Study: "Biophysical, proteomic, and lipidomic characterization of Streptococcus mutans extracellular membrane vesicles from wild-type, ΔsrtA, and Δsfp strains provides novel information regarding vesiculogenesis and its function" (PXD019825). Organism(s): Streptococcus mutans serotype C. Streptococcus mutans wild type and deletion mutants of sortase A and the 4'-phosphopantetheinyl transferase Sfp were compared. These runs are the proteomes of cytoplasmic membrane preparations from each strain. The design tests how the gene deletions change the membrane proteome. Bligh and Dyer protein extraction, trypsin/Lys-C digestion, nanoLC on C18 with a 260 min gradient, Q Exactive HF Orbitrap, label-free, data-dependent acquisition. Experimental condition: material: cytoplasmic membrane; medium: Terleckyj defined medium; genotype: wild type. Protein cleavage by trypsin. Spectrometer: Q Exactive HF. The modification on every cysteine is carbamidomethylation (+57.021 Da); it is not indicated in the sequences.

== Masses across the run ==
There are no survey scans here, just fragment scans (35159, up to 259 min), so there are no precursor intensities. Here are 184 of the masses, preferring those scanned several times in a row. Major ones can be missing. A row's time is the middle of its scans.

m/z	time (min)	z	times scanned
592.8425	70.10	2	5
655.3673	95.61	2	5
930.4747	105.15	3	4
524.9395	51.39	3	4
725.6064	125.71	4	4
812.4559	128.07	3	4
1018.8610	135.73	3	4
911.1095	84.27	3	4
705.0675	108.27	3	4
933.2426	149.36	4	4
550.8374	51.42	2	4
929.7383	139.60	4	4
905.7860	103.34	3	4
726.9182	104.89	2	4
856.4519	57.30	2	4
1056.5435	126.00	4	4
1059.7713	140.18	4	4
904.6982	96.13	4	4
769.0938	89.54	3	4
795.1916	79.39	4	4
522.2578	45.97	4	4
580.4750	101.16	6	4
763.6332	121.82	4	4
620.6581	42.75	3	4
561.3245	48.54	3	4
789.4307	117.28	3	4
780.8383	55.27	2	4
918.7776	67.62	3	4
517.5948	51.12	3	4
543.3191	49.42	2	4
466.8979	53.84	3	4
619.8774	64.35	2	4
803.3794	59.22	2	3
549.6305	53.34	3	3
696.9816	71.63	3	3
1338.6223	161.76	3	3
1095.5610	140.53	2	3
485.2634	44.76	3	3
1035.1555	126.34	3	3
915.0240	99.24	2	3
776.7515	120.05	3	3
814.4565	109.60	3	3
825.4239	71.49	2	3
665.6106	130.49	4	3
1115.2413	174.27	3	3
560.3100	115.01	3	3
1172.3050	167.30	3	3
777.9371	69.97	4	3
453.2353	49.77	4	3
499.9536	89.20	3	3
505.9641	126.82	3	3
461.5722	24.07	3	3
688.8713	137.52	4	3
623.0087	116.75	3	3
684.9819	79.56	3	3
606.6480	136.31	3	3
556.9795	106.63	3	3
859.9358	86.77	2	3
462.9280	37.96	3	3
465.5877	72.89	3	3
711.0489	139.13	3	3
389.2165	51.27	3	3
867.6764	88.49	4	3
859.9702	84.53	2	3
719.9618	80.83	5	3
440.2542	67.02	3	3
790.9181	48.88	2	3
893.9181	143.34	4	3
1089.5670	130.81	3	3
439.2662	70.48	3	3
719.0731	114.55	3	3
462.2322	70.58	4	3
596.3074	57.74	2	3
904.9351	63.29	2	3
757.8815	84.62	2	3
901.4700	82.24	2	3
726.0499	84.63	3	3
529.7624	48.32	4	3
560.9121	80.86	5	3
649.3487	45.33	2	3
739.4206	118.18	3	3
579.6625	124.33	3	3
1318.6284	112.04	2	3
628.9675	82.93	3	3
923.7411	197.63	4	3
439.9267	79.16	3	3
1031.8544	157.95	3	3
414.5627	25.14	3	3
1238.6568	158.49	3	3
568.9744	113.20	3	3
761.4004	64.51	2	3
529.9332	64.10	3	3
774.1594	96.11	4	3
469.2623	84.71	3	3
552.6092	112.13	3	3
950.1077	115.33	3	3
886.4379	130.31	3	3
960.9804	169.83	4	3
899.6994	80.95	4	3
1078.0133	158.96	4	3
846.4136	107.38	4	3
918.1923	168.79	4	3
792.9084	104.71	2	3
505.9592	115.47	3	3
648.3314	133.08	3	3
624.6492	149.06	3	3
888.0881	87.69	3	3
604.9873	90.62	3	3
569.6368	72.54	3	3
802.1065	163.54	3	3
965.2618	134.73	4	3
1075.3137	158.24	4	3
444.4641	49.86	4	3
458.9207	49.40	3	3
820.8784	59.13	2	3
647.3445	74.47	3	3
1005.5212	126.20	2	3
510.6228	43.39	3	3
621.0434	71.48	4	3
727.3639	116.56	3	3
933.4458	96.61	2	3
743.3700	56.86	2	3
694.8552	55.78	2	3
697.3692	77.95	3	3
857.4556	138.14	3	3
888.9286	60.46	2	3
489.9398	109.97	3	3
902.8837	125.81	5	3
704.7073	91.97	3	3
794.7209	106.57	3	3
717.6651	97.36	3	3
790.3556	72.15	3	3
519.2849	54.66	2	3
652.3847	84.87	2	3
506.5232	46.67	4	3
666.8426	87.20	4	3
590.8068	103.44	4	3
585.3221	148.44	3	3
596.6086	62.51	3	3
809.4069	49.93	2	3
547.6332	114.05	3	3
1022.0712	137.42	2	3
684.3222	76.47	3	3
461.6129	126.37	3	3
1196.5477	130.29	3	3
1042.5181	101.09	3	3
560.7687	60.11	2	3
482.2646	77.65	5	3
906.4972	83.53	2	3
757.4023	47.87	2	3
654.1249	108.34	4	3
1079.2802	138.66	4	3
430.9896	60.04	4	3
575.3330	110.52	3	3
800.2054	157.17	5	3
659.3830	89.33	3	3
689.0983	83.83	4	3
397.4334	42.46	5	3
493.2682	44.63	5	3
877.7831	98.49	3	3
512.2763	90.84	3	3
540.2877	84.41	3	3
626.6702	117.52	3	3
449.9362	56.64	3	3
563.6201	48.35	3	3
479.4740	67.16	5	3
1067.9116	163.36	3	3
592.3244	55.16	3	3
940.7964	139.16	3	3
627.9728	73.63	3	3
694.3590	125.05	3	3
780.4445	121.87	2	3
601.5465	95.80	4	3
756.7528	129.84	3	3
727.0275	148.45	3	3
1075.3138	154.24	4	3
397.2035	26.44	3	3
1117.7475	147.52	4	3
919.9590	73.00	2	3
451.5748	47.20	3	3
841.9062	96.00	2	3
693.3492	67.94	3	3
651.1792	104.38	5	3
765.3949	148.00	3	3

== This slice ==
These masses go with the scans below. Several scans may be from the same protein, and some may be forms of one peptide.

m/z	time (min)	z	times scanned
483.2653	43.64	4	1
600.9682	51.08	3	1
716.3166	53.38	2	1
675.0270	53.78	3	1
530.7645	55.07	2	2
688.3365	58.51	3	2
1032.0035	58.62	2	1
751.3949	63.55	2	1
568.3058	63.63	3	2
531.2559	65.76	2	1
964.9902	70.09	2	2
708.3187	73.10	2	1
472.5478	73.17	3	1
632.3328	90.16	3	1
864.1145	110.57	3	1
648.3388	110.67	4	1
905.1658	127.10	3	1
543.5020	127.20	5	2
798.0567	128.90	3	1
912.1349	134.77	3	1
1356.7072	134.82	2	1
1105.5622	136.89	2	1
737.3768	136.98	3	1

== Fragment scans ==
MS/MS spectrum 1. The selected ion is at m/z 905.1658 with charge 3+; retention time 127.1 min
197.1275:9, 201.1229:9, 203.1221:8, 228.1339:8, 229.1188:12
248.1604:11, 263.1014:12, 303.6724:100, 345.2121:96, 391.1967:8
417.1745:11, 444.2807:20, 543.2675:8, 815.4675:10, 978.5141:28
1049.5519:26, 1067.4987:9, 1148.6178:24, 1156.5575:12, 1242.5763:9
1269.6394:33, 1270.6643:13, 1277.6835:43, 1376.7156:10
Identified fragments: y2 +TK = 248.1604, y3 +P = 345.2121, y4 +V = 444.2807, b9²⁺ = 543.2675, b10 +A = 1156.5575, b11 +L = 1269.6394, b9-H2O = 1067.4987
Ranking:
1) IKAYHDLEDALKDIDAVLFVVPTK - probable

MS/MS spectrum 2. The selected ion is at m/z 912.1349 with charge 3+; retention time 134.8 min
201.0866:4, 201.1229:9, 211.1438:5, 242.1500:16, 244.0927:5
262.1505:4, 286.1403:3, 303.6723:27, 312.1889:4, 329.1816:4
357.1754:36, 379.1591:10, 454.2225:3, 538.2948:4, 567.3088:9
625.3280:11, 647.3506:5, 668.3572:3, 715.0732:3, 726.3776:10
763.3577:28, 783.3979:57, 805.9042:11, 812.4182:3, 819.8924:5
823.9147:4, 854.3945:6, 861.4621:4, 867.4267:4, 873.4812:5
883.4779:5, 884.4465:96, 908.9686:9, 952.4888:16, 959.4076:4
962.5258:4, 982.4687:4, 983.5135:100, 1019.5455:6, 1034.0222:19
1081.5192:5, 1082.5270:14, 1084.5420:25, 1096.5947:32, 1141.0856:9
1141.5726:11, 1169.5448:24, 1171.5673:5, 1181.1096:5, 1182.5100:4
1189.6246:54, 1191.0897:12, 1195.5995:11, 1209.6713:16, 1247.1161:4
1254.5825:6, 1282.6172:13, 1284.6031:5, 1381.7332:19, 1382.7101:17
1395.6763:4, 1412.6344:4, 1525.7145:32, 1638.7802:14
Identified fragments: no ion series assigned
Ranking: unknown

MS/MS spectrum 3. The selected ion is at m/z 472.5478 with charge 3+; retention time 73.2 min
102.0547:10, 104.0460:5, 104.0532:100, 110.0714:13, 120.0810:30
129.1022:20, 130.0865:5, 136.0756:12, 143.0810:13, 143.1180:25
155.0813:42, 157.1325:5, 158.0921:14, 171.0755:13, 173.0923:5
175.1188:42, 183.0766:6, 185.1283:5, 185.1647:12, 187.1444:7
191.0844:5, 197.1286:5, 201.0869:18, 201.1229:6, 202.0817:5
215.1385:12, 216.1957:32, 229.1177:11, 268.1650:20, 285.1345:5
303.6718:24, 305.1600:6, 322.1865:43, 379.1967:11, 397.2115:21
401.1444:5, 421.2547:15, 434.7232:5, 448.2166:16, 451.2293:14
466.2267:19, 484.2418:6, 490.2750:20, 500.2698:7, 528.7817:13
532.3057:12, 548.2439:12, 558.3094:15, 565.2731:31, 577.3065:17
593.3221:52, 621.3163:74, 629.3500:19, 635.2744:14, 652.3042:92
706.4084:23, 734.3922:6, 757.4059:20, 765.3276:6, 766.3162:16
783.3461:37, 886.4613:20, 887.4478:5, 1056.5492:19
Identified fragments: y1 +R = 175.1188, y2 +F = 322.1865, y3 +E = 451.2293, y4 +N = 565.2731, y5 +S = 652.3042, y6 +M = 783.3461, b2 +EA = 201.0869, y1-NH3 = 158.0921, y2-NH3 = 305.1600, y4-NH3 = 548.2439, y5-NH3 = 635.2744, y6-H2O = 765.3276, y6-NH3 = 766.3162, b2-H2O = 183.0766, b4-H2O = 397.2115, b5-H2O = 484.2418, a1 = 102.0547, a2 = 173.0923, int AI-CO = 157.1325, int AI = 185.1283, int IT-CO = 187.1444, int IT-H2O = 197.1286, int SN = 202.0817, int IT = 215.1385, imm(M) = 104.0532, imm(F) = 120.0810
Ranking:
1) EAITSMMSNEFR - secure
Probably mixed in: RVFSMIPGLEQAHFVR [z=4] - y3 = 421.2547, b4 = 490.2750, b5 = 621.3163, y5 = 629.3500, y6 = 757.4059

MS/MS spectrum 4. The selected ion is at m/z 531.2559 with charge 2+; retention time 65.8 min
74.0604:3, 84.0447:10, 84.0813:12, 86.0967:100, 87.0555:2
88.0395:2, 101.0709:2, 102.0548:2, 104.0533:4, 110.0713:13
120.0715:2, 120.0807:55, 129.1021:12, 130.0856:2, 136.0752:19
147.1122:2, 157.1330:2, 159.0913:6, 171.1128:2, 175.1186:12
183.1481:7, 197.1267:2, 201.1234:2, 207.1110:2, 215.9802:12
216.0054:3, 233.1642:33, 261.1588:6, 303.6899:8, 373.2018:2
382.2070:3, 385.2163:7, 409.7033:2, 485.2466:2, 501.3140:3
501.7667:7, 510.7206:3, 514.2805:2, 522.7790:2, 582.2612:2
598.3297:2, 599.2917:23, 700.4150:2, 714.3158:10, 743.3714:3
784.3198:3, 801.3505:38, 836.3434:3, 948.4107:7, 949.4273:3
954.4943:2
Identified fragments: y1 +R = 175.1186, y3 +YF = 485.2466, y4 +N = 599.2917, y5 +N(+0.98) = 714.3158, y6 +S = 801.3505, y7 +F = 948.4107, b2 +LF = 261.1588, y4-NH3 = 582.2612, y6-NH3 = 784.3198, a2 = 233.1642, imm(L/I) = 86.0967, imm(N) = 87.0555, imm(F) = 120.0807, imm(Y) = 136.0752
Ranking:
1) LFSN(+0.98)NYFR - secure

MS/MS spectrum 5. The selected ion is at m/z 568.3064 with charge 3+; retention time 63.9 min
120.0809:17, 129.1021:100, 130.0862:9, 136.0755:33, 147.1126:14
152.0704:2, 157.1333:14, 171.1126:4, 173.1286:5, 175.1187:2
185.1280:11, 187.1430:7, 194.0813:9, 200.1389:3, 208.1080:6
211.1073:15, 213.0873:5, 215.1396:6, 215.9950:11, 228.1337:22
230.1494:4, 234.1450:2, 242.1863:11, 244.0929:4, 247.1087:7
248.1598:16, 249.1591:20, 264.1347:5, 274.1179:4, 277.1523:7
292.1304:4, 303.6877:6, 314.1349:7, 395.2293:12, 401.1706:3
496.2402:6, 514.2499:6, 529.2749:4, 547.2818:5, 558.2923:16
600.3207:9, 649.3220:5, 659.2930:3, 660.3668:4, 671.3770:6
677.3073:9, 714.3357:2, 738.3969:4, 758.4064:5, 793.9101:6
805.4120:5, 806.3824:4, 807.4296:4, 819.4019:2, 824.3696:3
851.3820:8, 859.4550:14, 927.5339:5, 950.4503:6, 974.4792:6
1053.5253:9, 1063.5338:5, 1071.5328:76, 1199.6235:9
Identified fragments: y1 +K = 147.1126, y2 +T = 248.1598, y3 +F = 395.2293, y4 +Y = 558.2923, y5 +L = 671.3770, y6 +S = 758.4064, y7 +T = 859.4550, y8 +D = 974.4792, y9 +P = 1071.5328, y10 +K = 1199.6235, y10²⁺ = 600.3207, y12²⁺ +YL = 738.3969, b2 +VQ = 228.1337, y1-H2O = 129.1021, y1-NH3 = 130.0862, y2-H2O = 230.1494, y9-H2O = 1053.5253, y13-NH3²⁺ = 793.9101, b2-NH3 = 211.1073, a2 = 200.1389, int PD = 213.0873, int LK = 242.1863, int YL-CO = 249.1591, int QY-CO = 264.1347, int YL = 277.1523, int QY = 292.1304, int PDT = 314.1349, int PDTSL = 514.2499, imm(F) = 120.0809, imm(Y) = 136.0755
Ranking:
1) VQYLKPDTSLYFTK - secure

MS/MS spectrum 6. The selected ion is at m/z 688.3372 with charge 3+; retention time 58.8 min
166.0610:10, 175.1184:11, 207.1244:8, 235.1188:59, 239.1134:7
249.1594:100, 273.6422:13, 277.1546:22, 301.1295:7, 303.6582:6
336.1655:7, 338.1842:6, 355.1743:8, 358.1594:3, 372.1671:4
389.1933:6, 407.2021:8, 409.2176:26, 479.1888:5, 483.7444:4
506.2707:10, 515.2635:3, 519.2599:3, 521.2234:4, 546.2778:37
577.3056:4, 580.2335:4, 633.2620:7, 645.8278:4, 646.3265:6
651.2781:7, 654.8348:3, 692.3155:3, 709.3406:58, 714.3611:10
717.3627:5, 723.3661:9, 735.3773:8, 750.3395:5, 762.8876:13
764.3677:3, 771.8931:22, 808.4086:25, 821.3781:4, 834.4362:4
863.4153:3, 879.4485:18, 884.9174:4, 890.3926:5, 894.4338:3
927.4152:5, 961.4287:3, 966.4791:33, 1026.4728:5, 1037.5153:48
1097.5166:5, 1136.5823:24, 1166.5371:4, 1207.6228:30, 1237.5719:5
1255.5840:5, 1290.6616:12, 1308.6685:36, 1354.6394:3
Identified fragments: y1 +R = 175.1184, y2 +Y = 338.1842, y3 +A = 409.2176, y4 +H = 546.2778, y4²⁺ = 273.6422, y5 +Y = 709.3406, y5²⁺ = 355.1743, y6 +V = 808.4086, y7 +A = 879.4485, y8 +S = 966.4791, y8²⁺ = 483.7444, y9 +A = 1037.5153, y9²⁺ = 519.2599, y10 +V = 1136.5823, y11 +A = 1207.6228, y12 +T = 1308.6685, y12²⁺ = 654.8348, y13²⁺ +H = 723.3661, y14²⁺ +P = 771.8931, b2 +YI = 277.1546, b4 +ED = 521.2234, b8 = 927.4152, b10 +VA = 1097.5166, b12 +SA = 1255.5840, b16²⁺ = 863.4153, y5-NH3 = 692.3155, y12-H2O = 1290.6616, y12-H2O²⁺ = 645.8278, y12-NH3²⁺ = 646.3265, y13-H2O²⁺ = 714.3611, y14-H2O²⁺ = 762.8876, y16-H2O²⁺ = 884.9174, b11-H2O = 1166.5371, b12-H2O = 1237.5719, a2 = 249.1594, int PH-CO = 207.1244, int PH = 235.1188, int HT = 239.1134, int YH = 301.1295, int PHT = 336.1655, int IED = 358.1594, int YHA = 372.1671, int PHTA = 407.2021, int EDPH = 479.1888, int PHTAV = 506.2707, int PHTAVA = 577.3056
Ranking:
1) YIEDPHTAVASAVYHAYR - secure

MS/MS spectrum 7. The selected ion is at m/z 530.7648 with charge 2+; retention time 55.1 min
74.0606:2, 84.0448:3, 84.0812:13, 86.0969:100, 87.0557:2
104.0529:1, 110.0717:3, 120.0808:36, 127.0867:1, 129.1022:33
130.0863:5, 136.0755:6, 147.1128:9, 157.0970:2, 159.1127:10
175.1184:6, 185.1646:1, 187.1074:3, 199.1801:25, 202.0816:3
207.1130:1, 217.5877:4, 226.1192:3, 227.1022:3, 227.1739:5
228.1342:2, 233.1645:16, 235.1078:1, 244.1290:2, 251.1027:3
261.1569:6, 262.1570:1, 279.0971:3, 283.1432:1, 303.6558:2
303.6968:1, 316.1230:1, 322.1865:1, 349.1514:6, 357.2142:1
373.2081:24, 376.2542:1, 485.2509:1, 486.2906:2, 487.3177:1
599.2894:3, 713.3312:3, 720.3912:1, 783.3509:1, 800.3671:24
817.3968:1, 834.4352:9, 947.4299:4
Against scan 4, this peptide measures about 0.98 Da lighter. Recurring here: scan 4's b2, y1, y3 and y4. Moved by the same mass: scan 4's y5 to 713.3312, y6 to 800.3671, y7 to 947.4299.
Identified fragments: y1 +R = 175.1184, y2 +F = 322.1865, y3 +Y = 485.2509, y4 +N = 599.2894, y5 +N = 713.3312, y6 +S = 800.3671, y7 +F = 947.4299, b2 +LF = 261.1569, y6-NH3 = 783.3509, a2 = 233.1645, int SN = 202.0816, int FS-CO = 207.1130, int FS = 235.1078, int SNN = 316.1230, int FSN = 349.1514, imm(L/I) = 86.0969, imm(N) = 87.0557, imm(F) = 120.0808, imm(Y) = 136.0755
Ranking:
1) LFSNNYFR - secure

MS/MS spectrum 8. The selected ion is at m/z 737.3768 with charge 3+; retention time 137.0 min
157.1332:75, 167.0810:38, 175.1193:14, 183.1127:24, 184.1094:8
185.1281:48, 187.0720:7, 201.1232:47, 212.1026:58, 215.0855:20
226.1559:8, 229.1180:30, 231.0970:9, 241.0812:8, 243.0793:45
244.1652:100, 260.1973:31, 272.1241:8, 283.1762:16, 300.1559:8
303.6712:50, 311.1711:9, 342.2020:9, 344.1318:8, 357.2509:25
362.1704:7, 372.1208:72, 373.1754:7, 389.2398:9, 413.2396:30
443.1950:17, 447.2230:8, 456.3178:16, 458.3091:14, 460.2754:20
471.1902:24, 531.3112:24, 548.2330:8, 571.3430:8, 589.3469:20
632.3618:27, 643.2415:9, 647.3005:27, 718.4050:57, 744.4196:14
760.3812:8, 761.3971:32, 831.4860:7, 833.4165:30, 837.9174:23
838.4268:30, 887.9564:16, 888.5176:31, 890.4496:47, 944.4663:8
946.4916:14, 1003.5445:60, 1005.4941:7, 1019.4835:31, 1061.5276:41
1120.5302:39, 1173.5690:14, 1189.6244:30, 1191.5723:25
Identified fragments: y2 +IK = 260.1973, y3 +E = 389.2398, y4 +A = 460.2754, y5 +A = 531.3112, y6 +T = 632.3618, y7 +E = 761.3971, y8 +E = 890.4496, y9 +E = 1019.4835, y10 +T = 1120.5302, y11 +A = 1191.5723, b2 +AI = 185.1281, b4 +LD = 413.2396, b7 +LFA = 744.4196, y11-H2O = 1173.5690, y15-H2O²⁺ = 760.3812, y20-NH3²⁺ = 1061.5276, a2 = 157.1332, int AAE = 272.1241, int ILD = 342.2020, int DLFA = 447.2230
Ranking:
1) AILDLFAAGFATEEETAAEIK - secure

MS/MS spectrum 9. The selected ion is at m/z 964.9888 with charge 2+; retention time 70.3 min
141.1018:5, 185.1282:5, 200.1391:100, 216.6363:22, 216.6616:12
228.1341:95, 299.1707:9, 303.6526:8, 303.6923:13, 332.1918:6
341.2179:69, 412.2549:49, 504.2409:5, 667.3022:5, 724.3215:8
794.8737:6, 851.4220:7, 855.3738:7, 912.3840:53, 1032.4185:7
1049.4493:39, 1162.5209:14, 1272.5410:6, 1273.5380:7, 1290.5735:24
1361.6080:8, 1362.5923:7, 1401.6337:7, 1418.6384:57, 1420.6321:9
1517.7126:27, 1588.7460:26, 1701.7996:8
Identified fragments: y3 +NAK = 332.1918, y5 +GD = 504.2409, y6 +Y = 667.3022, y7 +G = 724.3215, y8 +M = 855.3738, y9 +G = 912.3840, y10 +H = 1049.4493, y11 +L = 1162.5209, y13 +GA = 1290.5735, y14 +A = 1361.6080, y15 +G = 1418.6384, y16 +V = 1517.7126, y17 +A = 1588.7460, y17²⁺ = 794.8737, y18²⁺ +I = 851.4220, b2 +NI = 228.1341, b3 +I = 341.2179, b4 +A = 412.2549, y10-NH3 = 1032.4185, y13-NH3 = 1273.5380, y15-NH3 = 1401.6337, a2 = 200.1391, int IA = 185.1282, int AVGA = 299.1707
Ranking:
1) NIIAVGAGALHGMGYGDNAK - secure

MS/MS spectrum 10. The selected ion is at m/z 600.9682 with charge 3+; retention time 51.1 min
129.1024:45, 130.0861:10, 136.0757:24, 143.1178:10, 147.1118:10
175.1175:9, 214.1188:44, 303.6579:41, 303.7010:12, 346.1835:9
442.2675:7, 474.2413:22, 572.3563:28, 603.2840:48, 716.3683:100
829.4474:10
Identified fragments: y1 +R = 175.1175, y3 +GN = 346.1835, y4 +Q = 474.2413, y5 +E = 603.2840, y6 +L = 716.3683, y7 +I = 829.4474, b2 +VN = 214.1188
Ranking:
1) VNISDSQNNILEQGNR - probable

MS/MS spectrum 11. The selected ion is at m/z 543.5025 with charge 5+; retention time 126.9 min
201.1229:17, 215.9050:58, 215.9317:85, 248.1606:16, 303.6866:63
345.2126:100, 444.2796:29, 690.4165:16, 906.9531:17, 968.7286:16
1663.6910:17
The same neutral mass as scan 1, at another charge and at about the same time. The peaks in common include scan 1's y2, y3 and y4.
Identified fragments: y2 +TK = 248.1606, y3 +P = 345.2126, y4 +V = 444.2796, y6 +FV = 690.4165
Ranking:
1) IKAYHDLEDALKDIDAVLFVVPTK - uncertain

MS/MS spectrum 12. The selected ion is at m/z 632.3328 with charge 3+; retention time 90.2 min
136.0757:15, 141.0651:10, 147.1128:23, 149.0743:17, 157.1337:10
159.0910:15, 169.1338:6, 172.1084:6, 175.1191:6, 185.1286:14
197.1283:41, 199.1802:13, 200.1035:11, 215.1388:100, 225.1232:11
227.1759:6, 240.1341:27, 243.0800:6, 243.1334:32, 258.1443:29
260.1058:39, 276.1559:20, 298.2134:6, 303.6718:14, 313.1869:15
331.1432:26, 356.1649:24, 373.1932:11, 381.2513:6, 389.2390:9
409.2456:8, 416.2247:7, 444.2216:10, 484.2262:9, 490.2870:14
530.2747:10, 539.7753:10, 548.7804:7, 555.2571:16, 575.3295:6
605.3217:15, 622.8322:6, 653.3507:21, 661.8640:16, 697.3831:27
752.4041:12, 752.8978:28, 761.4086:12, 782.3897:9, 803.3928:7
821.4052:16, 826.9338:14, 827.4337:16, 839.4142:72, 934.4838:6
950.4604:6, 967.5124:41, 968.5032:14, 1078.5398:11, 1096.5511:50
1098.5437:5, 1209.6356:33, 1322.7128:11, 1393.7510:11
Identified fragments: y1 +K = 147.1128, y2 +E = 276.1559, y3 +L = 389.2390, y4 +T = 490.2870, y5 +Y = 653.3507, y6 +E = 782.3897, y7 +G = 839.4142, y8 +K = 967.5124, y9 +E = 1096.5511, y9²⁺ = 548.7804, y10 +I = 1209.6356, y10²⁺ = 605.3217, y11 +L = 1322.7128, y11²⁺ = 661.8640, y12 +A = 1393.7510, y12²⁺ = 697.3831, y13²⁺ +Q = 761.4086, y14²⁺ +M = 826.9338, b2 +EL = 243.1334, y2-H2O = 258.1443, y7-H2O = 821.4052, y9-H2O = 1078.5398, y9-H2O²⁺ = 539.7753, y13-H2O²⁺ = 752.4041, y13-NH3²⁺ = 752.8978, b2-H2O = 225.1232, b3-H2O = 356.1649, b4-H2O = 484.2262, b5-H2O = 555.2571, a2 = 215.1388, int AL-CO = 157.1337, int QA-CO = 172.1084, int AL = 185.1286, int LI-CO = 199.1802, int QA = 200.1035, int LI = 227.1759, int MQ = 260.1058, int ALI = 298.2134, int QAL = 313.1869, int MQA = 331.1432, int LMQ = 373.1932, imm(Y) = 136.0757, y14²⁺ 13C = 827.4337
Ranking:
1) ELMQALIEKGEYTLEK - secure

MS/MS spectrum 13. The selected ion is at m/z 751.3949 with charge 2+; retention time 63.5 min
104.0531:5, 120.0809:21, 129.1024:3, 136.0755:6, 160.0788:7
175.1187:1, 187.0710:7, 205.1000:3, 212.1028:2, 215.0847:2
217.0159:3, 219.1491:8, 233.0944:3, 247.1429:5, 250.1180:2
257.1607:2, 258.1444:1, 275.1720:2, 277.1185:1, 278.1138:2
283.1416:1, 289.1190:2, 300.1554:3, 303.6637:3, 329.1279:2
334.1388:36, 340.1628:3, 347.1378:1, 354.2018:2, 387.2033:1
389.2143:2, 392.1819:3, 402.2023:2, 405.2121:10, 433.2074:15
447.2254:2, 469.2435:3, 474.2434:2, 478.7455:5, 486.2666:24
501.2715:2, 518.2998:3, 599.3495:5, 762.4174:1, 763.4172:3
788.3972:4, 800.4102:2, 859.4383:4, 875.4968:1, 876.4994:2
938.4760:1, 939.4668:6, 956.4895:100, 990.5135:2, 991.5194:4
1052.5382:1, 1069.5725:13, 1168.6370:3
Identified fragments: y1 +R = 175.1187, y4 +ANN = 474.2434, y7 +NSL = 788.3972, y8 +A = 859.4383, y9 +P = 956.4895, y9²⁺ = 478.7455, y10 +I = 1069.5725, y11 +V = 1168.6370, b2 +GE = 187.0710, b3 +F = 334.1388, b4 +V = 433.2074, y9-H2O = 938.4760, y9-NH3 = 939.4668, y10-NH3 = 1052.5382, a4 = 405.2121, int FV-CO = 219.1491, int FV = 247.1429, int EF = 277.1185, int PAN = 283.1416, imm(F) = 120.0809
Ranking:
1) GEFVIPANSLANNR - secure

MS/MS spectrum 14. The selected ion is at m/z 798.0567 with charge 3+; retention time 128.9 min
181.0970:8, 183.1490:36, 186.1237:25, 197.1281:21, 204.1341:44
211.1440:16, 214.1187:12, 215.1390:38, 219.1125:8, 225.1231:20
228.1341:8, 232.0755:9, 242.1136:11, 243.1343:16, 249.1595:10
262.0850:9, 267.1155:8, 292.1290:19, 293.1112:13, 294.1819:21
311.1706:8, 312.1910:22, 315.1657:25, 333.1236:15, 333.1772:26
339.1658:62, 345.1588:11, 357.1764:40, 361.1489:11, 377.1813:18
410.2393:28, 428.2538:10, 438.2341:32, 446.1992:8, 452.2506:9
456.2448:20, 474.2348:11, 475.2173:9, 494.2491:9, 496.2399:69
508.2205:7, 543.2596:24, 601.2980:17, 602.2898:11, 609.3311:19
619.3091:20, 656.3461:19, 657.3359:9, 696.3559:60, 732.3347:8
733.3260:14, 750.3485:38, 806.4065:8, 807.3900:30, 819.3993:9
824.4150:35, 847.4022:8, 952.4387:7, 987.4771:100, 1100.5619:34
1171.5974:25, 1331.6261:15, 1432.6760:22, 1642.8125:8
Identified fragments: y2 +GK = 204.1341, y3 +E = 333.1772, y4 +Y = 496.2399, y6 +SI = 696.3559, y7 +Q = 824.4150, y8 +Y = 987.4771, y9 +I = 1100.5619, y10 +A = 1171.5974, y11 +C = 1331.6261, y12 +T = 1432.6760, y14 +PI = 1642.8125, b2 +EL = 243.1343, b3 +N = 357.1764, b4 +V = 456.2448, b5 +Y = 619.3091, b6 +M = 750.3485, b7 +P = 847.4022, y2-H2O = 186.1237, y3-H2O = 315.1657, y7-H2O = 806.4065, y7-NH3 = 807.3900, b2-H2O = 225.1231, b3-H2O = 339.1658, b4-H2O = 438.2341, b5-H2O = 601.2980, b6-H2O = 732.3347, b6-NH3 = 733.3260, a2 = 215.1390, int PI-CO = 183.1490, int PI = 211.1440, int NV = 214.1187, int LN = 228.1341, int CA = 232.0755, int TC = 262.0850, int YQ = 292.1290, int YE = 293.1112, int PIT-H2O = 294.1819, int PIT = 312.1910, int TCA = 333.1236, int CAI = 345.1588, int NVY = 377.1813, int NVYM = 508.2205, int PITCA = 543.2596, int PITCAI = 656.3461
Ranking:
1) ELNVYMPITCAIYQSIYEGK - secure

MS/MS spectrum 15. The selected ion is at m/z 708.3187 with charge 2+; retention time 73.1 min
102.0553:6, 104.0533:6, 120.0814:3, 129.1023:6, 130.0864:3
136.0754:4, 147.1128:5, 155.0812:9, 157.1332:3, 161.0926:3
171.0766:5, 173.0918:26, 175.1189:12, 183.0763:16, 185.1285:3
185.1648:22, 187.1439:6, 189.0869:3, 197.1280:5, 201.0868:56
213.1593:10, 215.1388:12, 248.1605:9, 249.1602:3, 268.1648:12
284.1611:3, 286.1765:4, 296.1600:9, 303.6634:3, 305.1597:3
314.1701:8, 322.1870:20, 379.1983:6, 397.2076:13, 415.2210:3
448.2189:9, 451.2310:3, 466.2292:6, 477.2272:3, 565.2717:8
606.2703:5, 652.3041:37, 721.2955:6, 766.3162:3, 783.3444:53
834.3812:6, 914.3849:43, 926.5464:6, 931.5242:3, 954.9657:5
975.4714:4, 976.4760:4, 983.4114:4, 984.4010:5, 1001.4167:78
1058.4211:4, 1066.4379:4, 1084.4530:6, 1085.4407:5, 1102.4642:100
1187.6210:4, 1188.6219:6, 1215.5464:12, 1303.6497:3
Same neutral mass as scan 3, in a different charge state and at about the same time. Recurring here: scan 3's b2, y1, y2, y3, y4, y5 and y6.
Identified fragments: y1 +R = 175.1189, y2 +F = 322.1870, y3 +E = 451.2310, y4 +N = 565.2717, y5 +S = 652.3041, y6 +M = 783.3444, y7 +M = 914.3849, y8 +S = 1001.4167, y9 +T = 1102.4642, y10 +I = 1215.5464, b2 +EA = 201.0868, b3 +I = 314.1701, b4 +T = 415.2210, y2-NH3 = 305.1597, y6-NH3 = 766.3162, y8-H2O = 983.4114, y9-H2O = 1084.4530, y9-NH3 = 1085.4407, b2-H2O = 183.0763, b3-H2O = 296.1600, b4-H2O = 397.2076, a1 = 102.0553, a2 = 173.0918, a3 = 286.1765, int AI-CO = 157.1332, int TS-CO = 161.0926, int TS-H2O = 171.0766, int AI = 185.1285, int IT-CO = 187.1439, int TS = 189.0869, int IT-H2O = 197.1280, int IT = 215.1388, imm(M) = 104.0533, imm(F) = 120.0814
Ranking:
1) EAITSMMSNEFR - secure
Probably mixed in: VLAYRPMVQEVLDENDTK [z=3] - y1 = 147.1128, b2 = 213.1593, y2 = 248.1605, y4 = 477.2272, y5 = 606.2703, y6 = 721.2955, y7 = 834.3812, b10 = 1187.6210

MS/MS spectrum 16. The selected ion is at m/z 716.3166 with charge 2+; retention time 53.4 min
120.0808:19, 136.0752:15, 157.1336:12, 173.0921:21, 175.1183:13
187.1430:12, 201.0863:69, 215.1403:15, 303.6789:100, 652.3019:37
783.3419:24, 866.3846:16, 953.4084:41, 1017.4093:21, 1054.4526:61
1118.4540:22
Compared with scan 15, this peptide measures about 16.00 Da heavier. The peaks in common include that scan's b2, y1, y5 and y6. Moved by the same mass: that scan's y8 to 1017.4093, y9 to 1118.4540.
Identified fragments: y1 +R = 175.1183, y5 = 652.3019, y6 +M = 783.3419, y8 +SM(+15.99) = 1017.4093, y9 +T = 1118.4540, b2 +EA = 201.0863, y7-CH4SO = 866.3846, y8-CH4SO = 953.4084, y9-CH4SO = 1054.4526, a2 = 173.0921, int IT-CO = 187.1430, int IT = 215.1403, imm(F) = 120.0808
Ranking:
1) EAITSM(+15.99)MSNEFR - secure

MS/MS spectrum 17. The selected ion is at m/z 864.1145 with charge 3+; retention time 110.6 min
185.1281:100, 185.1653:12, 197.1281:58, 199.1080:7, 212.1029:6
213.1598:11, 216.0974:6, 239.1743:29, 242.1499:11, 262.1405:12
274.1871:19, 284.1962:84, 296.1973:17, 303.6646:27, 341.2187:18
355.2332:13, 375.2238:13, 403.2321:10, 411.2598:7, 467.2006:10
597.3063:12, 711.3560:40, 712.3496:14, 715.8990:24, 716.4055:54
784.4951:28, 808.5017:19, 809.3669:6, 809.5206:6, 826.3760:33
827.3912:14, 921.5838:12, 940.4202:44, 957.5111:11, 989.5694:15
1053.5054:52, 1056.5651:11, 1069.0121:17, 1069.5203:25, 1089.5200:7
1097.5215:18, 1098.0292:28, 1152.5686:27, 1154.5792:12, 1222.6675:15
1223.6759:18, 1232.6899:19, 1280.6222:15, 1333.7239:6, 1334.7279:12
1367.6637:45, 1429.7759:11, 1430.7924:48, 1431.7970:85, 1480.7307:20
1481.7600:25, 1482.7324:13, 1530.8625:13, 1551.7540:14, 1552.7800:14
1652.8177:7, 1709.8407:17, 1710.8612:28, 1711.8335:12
Identified fragments: y2 +VR = 274.1871, y3 +E = 403.2321, y5 +GH = 597.3063, y6 +N = 711.3560, y7 +D = 826.3760, y8 +N = 940.4202, y9 +L = 1053.5054, y10 +V = 1152.5686, y11 +Q = 1280.6222, y12 +S = 1367.6637, y13 +L = 1480.7307, y15 +TA = 1652.8177, y16 +G = 1709.8407, y20²⁺ = 1069.0121, y21²⁺ +G = 1097.5215, b2 +IA = 185.1281, b3 +V = 284.1962, b13 = 1223.6759, int VL-CO = 185.1653, int GPG = 212.1029, int VL = 213.1598, int QVL = 341.2187, y20²⁺ 13C = 1069.5203, y21²⁺ 13C = 1098.0292
Ranking:
1) IAVLGPGSWGTALSQVLNDNGHEVR - secure
Probably mixed in: TNRPLLIIADDVDGEALPTLVLNK [z=3] - b2 = 216.0974, y7 = 784.4951, b7 = 808.5017, b8 = 921.5838, b11 = 1222.6675

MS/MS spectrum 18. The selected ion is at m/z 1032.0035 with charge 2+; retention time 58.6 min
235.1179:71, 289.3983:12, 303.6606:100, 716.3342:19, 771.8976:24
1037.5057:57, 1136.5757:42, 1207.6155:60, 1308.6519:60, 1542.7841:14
Same neutral mass as scan 6, in a different charge state and at about the same time. The peaks in common include scan 6's y9, y10, y11, y12 and y14²⁺.
Identified fragments: y9 = 1037.5057, y10 +V = 1136.5757, y11 +A = 1207.6155, y12 +T = 1308.6519, y14 +PH = 1542.7841, y14²⁺ = 771.8976, int PH = 235.1179
Ranking:
1) YIEDPHTAVASAVYHAYR - probable

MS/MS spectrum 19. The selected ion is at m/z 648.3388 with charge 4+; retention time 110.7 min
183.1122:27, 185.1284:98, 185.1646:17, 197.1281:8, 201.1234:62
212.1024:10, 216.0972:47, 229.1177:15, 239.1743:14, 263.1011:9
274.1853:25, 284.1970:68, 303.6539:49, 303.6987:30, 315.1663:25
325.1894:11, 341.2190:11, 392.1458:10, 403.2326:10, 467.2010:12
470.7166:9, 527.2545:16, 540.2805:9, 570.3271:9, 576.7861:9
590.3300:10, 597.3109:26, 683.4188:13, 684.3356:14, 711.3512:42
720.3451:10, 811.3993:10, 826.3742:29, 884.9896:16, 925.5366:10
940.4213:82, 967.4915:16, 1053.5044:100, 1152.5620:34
Same neutral mass as scan 17, at another charge and at about the same time. Shared peaks include that scan's y2, y3, y5, y6, y7, y8, y9 and y10.
Identified fragments: y2 +VR = 274.1853, y3 +E = 403.2326, y4 +H = 540.2805, y5 +G = 597.3109, y6 +N = 711.3512, y7 +D = 826.3742, y8 +N = 940.4213, y8²⁺ = 470.7166, y9 +L = 1053.5044, y9²⁺ = 527.2545, y10 +V = 1152.5620, y10²⁺ = 576.7861, y12²⁺ +SQ = 684.3356, b2 +IA = 185.1284, b3 +V = 284.1970, int LS-H2O = 183.1122, int LS = 201.1234, int GPG = 212.1024, int SQ = 216.0972, int EV = 229.1177, int SQV = 315.1663, int QVL = 341.2190
Ranking:
1) IAVLGPGSWGTALSQVLNDNGHEVR - secure

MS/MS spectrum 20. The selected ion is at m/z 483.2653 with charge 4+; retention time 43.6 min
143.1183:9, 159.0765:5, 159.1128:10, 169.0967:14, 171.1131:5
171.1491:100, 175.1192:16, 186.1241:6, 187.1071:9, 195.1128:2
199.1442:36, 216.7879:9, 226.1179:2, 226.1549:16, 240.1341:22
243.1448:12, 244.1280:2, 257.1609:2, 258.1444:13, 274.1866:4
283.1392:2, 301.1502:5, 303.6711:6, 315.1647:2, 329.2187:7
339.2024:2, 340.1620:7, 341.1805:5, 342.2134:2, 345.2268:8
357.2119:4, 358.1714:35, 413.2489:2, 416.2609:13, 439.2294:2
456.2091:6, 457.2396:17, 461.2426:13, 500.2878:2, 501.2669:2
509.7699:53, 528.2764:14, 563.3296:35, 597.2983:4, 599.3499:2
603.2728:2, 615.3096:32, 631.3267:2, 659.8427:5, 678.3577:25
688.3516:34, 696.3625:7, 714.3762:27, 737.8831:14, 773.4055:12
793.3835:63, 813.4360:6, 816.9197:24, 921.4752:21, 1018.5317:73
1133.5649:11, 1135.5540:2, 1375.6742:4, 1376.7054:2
Identified fragments: y1 +R = 175.1192, y2 +V = 274.1866, y3 +A = 345.2268, y4 +A = 416.2609, y5 +F = 563.3296, y6 +D = 678.3577, y7 +D = 793.3835, y8 +K = 921.4752, y8²⁺ = 461.2426, y9 +P = 1018.5317, y9²⁺ = 509.7699, y10 +D = 1133.5649, y11²⁺ +K = 631.3267, y12²⁺ +G = 659.8427, y13²⁺ +G = 688.3516, y14²⁺ +V = 737.8831, y15²⁺ +A = 773.4055, y16²⁺ +S = 816.9197, b2 +VV = 199.1442, y2-NH3 = 257.1609, a2 = 171.1491, int AV-CO = 143.1183, int SA = 159.0765, int VS-CO = 159.1128, int VS-H2O = 169.0967, int AV = 171.1131, int GK = 186.1241, int VS = 187.1071, int PK = 226.1549, int VSA-H2O = 240.1341, int GGK = 243.1448, int KD = 244.1280, int VSA = 258.1444, int GKD = 301.1502, int SAVG = 315.1647, int KDP = 341.1805, int VGGK = 342.2134, int VVSA = 357.2119, int GGKD = 358.1714, int DPKD = 456.2091, int PKDDF = 603.2728
Ranking:
1) VVVSAVGGKDPKDDFAAVR - secure

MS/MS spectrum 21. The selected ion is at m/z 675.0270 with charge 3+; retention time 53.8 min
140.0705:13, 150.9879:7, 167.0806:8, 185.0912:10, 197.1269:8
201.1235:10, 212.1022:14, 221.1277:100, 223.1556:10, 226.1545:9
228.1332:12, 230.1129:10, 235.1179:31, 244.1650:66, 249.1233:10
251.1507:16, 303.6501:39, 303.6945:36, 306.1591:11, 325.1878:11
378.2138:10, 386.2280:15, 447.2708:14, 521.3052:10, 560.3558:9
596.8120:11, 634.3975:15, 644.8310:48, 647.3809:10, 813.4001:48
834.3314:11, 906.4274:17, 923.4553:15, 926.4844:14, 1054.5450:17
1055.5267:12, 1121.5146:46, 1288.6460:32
Identified fragments: y2 +PK = 244.1650, y8 = 906.4274, y10 +SQ = 1121.5146, b2 +QT = 230.1129, y2-H2O = 226.1545, b2-H2O = 212.1022, b3-H2O = 325.1878, b5-H2O = 521.3052, b6-H2O = 634.3975, b7-H2O²⁺ = 386.2280, int PVLH = 447.2708, int PVLHI = 560.3558
Ranking:
1) QTLPVLHISQSSQTMQPK - uncertain

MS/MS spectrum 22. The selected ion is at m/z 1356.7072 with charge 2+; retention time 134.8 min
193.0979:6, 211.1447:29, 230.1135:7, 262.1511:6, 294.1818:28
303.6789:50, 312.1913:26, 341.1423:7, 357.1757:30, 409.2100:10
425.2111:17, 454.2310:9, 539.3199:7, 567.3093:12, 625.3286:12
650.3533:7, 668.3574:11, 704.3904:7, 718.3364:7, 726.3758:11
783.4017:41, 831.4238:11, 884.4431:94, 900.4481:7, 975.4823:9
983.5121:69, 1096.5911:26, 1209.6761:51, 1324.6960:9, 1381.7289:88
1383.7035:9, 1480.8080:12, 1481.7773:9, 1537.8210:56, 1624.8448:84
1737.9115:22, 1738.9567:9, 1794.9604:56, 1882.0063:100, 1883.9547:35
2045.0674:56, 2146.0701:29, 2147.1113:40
Identified fragments: y2 +SR = 262.1511, y3 +Y = 425.2111, y5 +SI = 625.3286, y6 +T = 726.3758, y7 +G = 783.4017, y8 +T = 884.4431, y9 +V = 983.5121, y10 +I = 1096.5911, y11 +L = 1209.6761, y12 +D = 1324.6960, y13 +G = 1381.7289, y14 +V = 1480.8080, y15 +G = 1537.8210, y16 +S = 1624.8448, y17 +L = 1737.9115, y18 +G = 1794.9604, y19 +S = 1882.0063, y20 +Y = 2045.0674, y21 +T = 2146.0701, b4 = 357.1757, b5 +P = 454.2310, b6 +L = 567.3093, b7 +T = 668.3574, b8 +Y = 831.4238, b10 +SG = 975.4823, b7-H2O = 650.3533, b9-H2O = 900.4481, a6 = 539.3199, int PL = 211.1447, int PLT-H2O = 294.1818, int PLT = 312.1913, int GADP = 341.1423
Ranking:
1) LGADPLTYSGLSGVGDLIVTGTSIYSR - secure

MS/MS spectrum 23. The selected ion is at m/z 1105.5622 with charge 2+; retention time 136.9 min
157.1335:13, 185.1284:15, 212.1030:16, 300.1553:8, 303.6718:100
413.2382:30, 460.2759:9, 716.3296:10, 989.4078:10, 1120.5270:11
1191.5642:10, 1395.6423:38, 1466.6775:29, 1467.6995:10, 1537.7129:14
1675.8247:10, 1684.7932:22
The same neutral mass as scan 8, at another charge and at about the same time. Shared peaks include that scan's b2, b4, y4, y10 and y11.
Identified fragments: y4 = 460.2759, y10 = 1120.5270, y11 +A = 1191.5642, y13 +GF = 1395.6423, y14 +A = 1466.6775, y15 +A = 1537.7129, y16 +F = 1684.7932, b2 +AI = 185.1284, b4 +LD = 413.2382, a2 = 157.1335
Ranking:
1) AILDLFAAGFATEEETAAEIK - probable

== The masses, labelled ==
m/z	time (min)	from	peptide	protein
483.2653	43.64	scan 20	VVVSAVGGKDPKDDFAAVR	thrC
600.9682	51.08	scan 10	VNISDSQNNILEQGNR	dexA
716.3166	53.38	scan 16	EAITSM(+15.99)MSNEFR	gpsA
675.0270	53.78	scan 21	QTLPVLHISQSSQTMQPK (uncertain)	SMU_746c, if the peptide is right
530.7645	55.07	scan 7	LFSNNYFR	gpsA
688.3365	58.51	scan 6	YIEDPHTAVASAVYHAYR	thrC
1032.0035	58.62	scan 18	YIEDPHTAVASAVYHAYR	thrC
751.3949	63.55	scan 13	GEFVIPANSLANNR	dexA
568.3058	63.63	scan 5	VQYLKPDTSLYFTK	SMU_746c
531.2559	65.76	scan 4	LFSN(+0.98)NYFR	gpsA
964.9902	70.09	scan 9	NIIAVGAGALHGMGYGDNAK	gpsA
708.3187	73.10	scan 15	EAITSMMSNEFR	gpsA
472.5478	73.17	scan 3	EAITSMMSNEFR	gpsA
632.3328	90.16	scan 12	ELMQALIEKGEYTLEK	thrC
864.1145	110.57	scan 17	IAVLGPGSWGTALSQVLNDNGHEVR	gpsA
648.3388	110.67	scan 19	IAVLGPGSWGTALSQVLNDNGHEVR	gpsA
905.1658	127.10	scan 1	IKAYHDLEDALKDIDAVLFVVPTK	gpsA
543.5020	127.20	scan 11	IKAYHDLEDALKDIDAVLFVVPTK (uncertain)	gpsA, if the peptide is right
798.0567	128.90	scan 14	ELNVYMPITCAIYQSIYEGK	gpsA
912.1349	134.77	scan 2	not assigned	-
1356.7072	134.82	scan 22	LGADPLTYSGLSGVGDLIVTGTSIYSR	gpsA
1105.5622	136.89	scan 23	AILDLFAAGFATEEETAAEIK	thrC
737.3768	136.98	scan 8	AILDLFAAGFATEEETAAEIK	thrC

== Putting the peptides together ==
- Scans 1, 3, 4, 7, 9, 14, 15, 16, 17, 19 and 22: 7 peptides of Glycerol-3-phosphate dehydrogenase [NAD(P)+] (gpsA, Q93D83). These scans cover residues 6-30, 61-84, 170-177, 195-214, 232-258, 298-317 and 321-332 of its 339 residues. Scan 11 may belong here too.
- Scans 6, 8, 12, 18, 20 and 23: 4 peptides of Threonine synthase (thrC, Q8DWH9). These scans cover residues 346-361, 365-385, 393-410 and 433-451 of its 494 residues.
- Scans 10 and 13: 2 peptides of Dextranase (dexA, Q54443). These scans cover residues 170-183 and 189-204 of its 850 residues.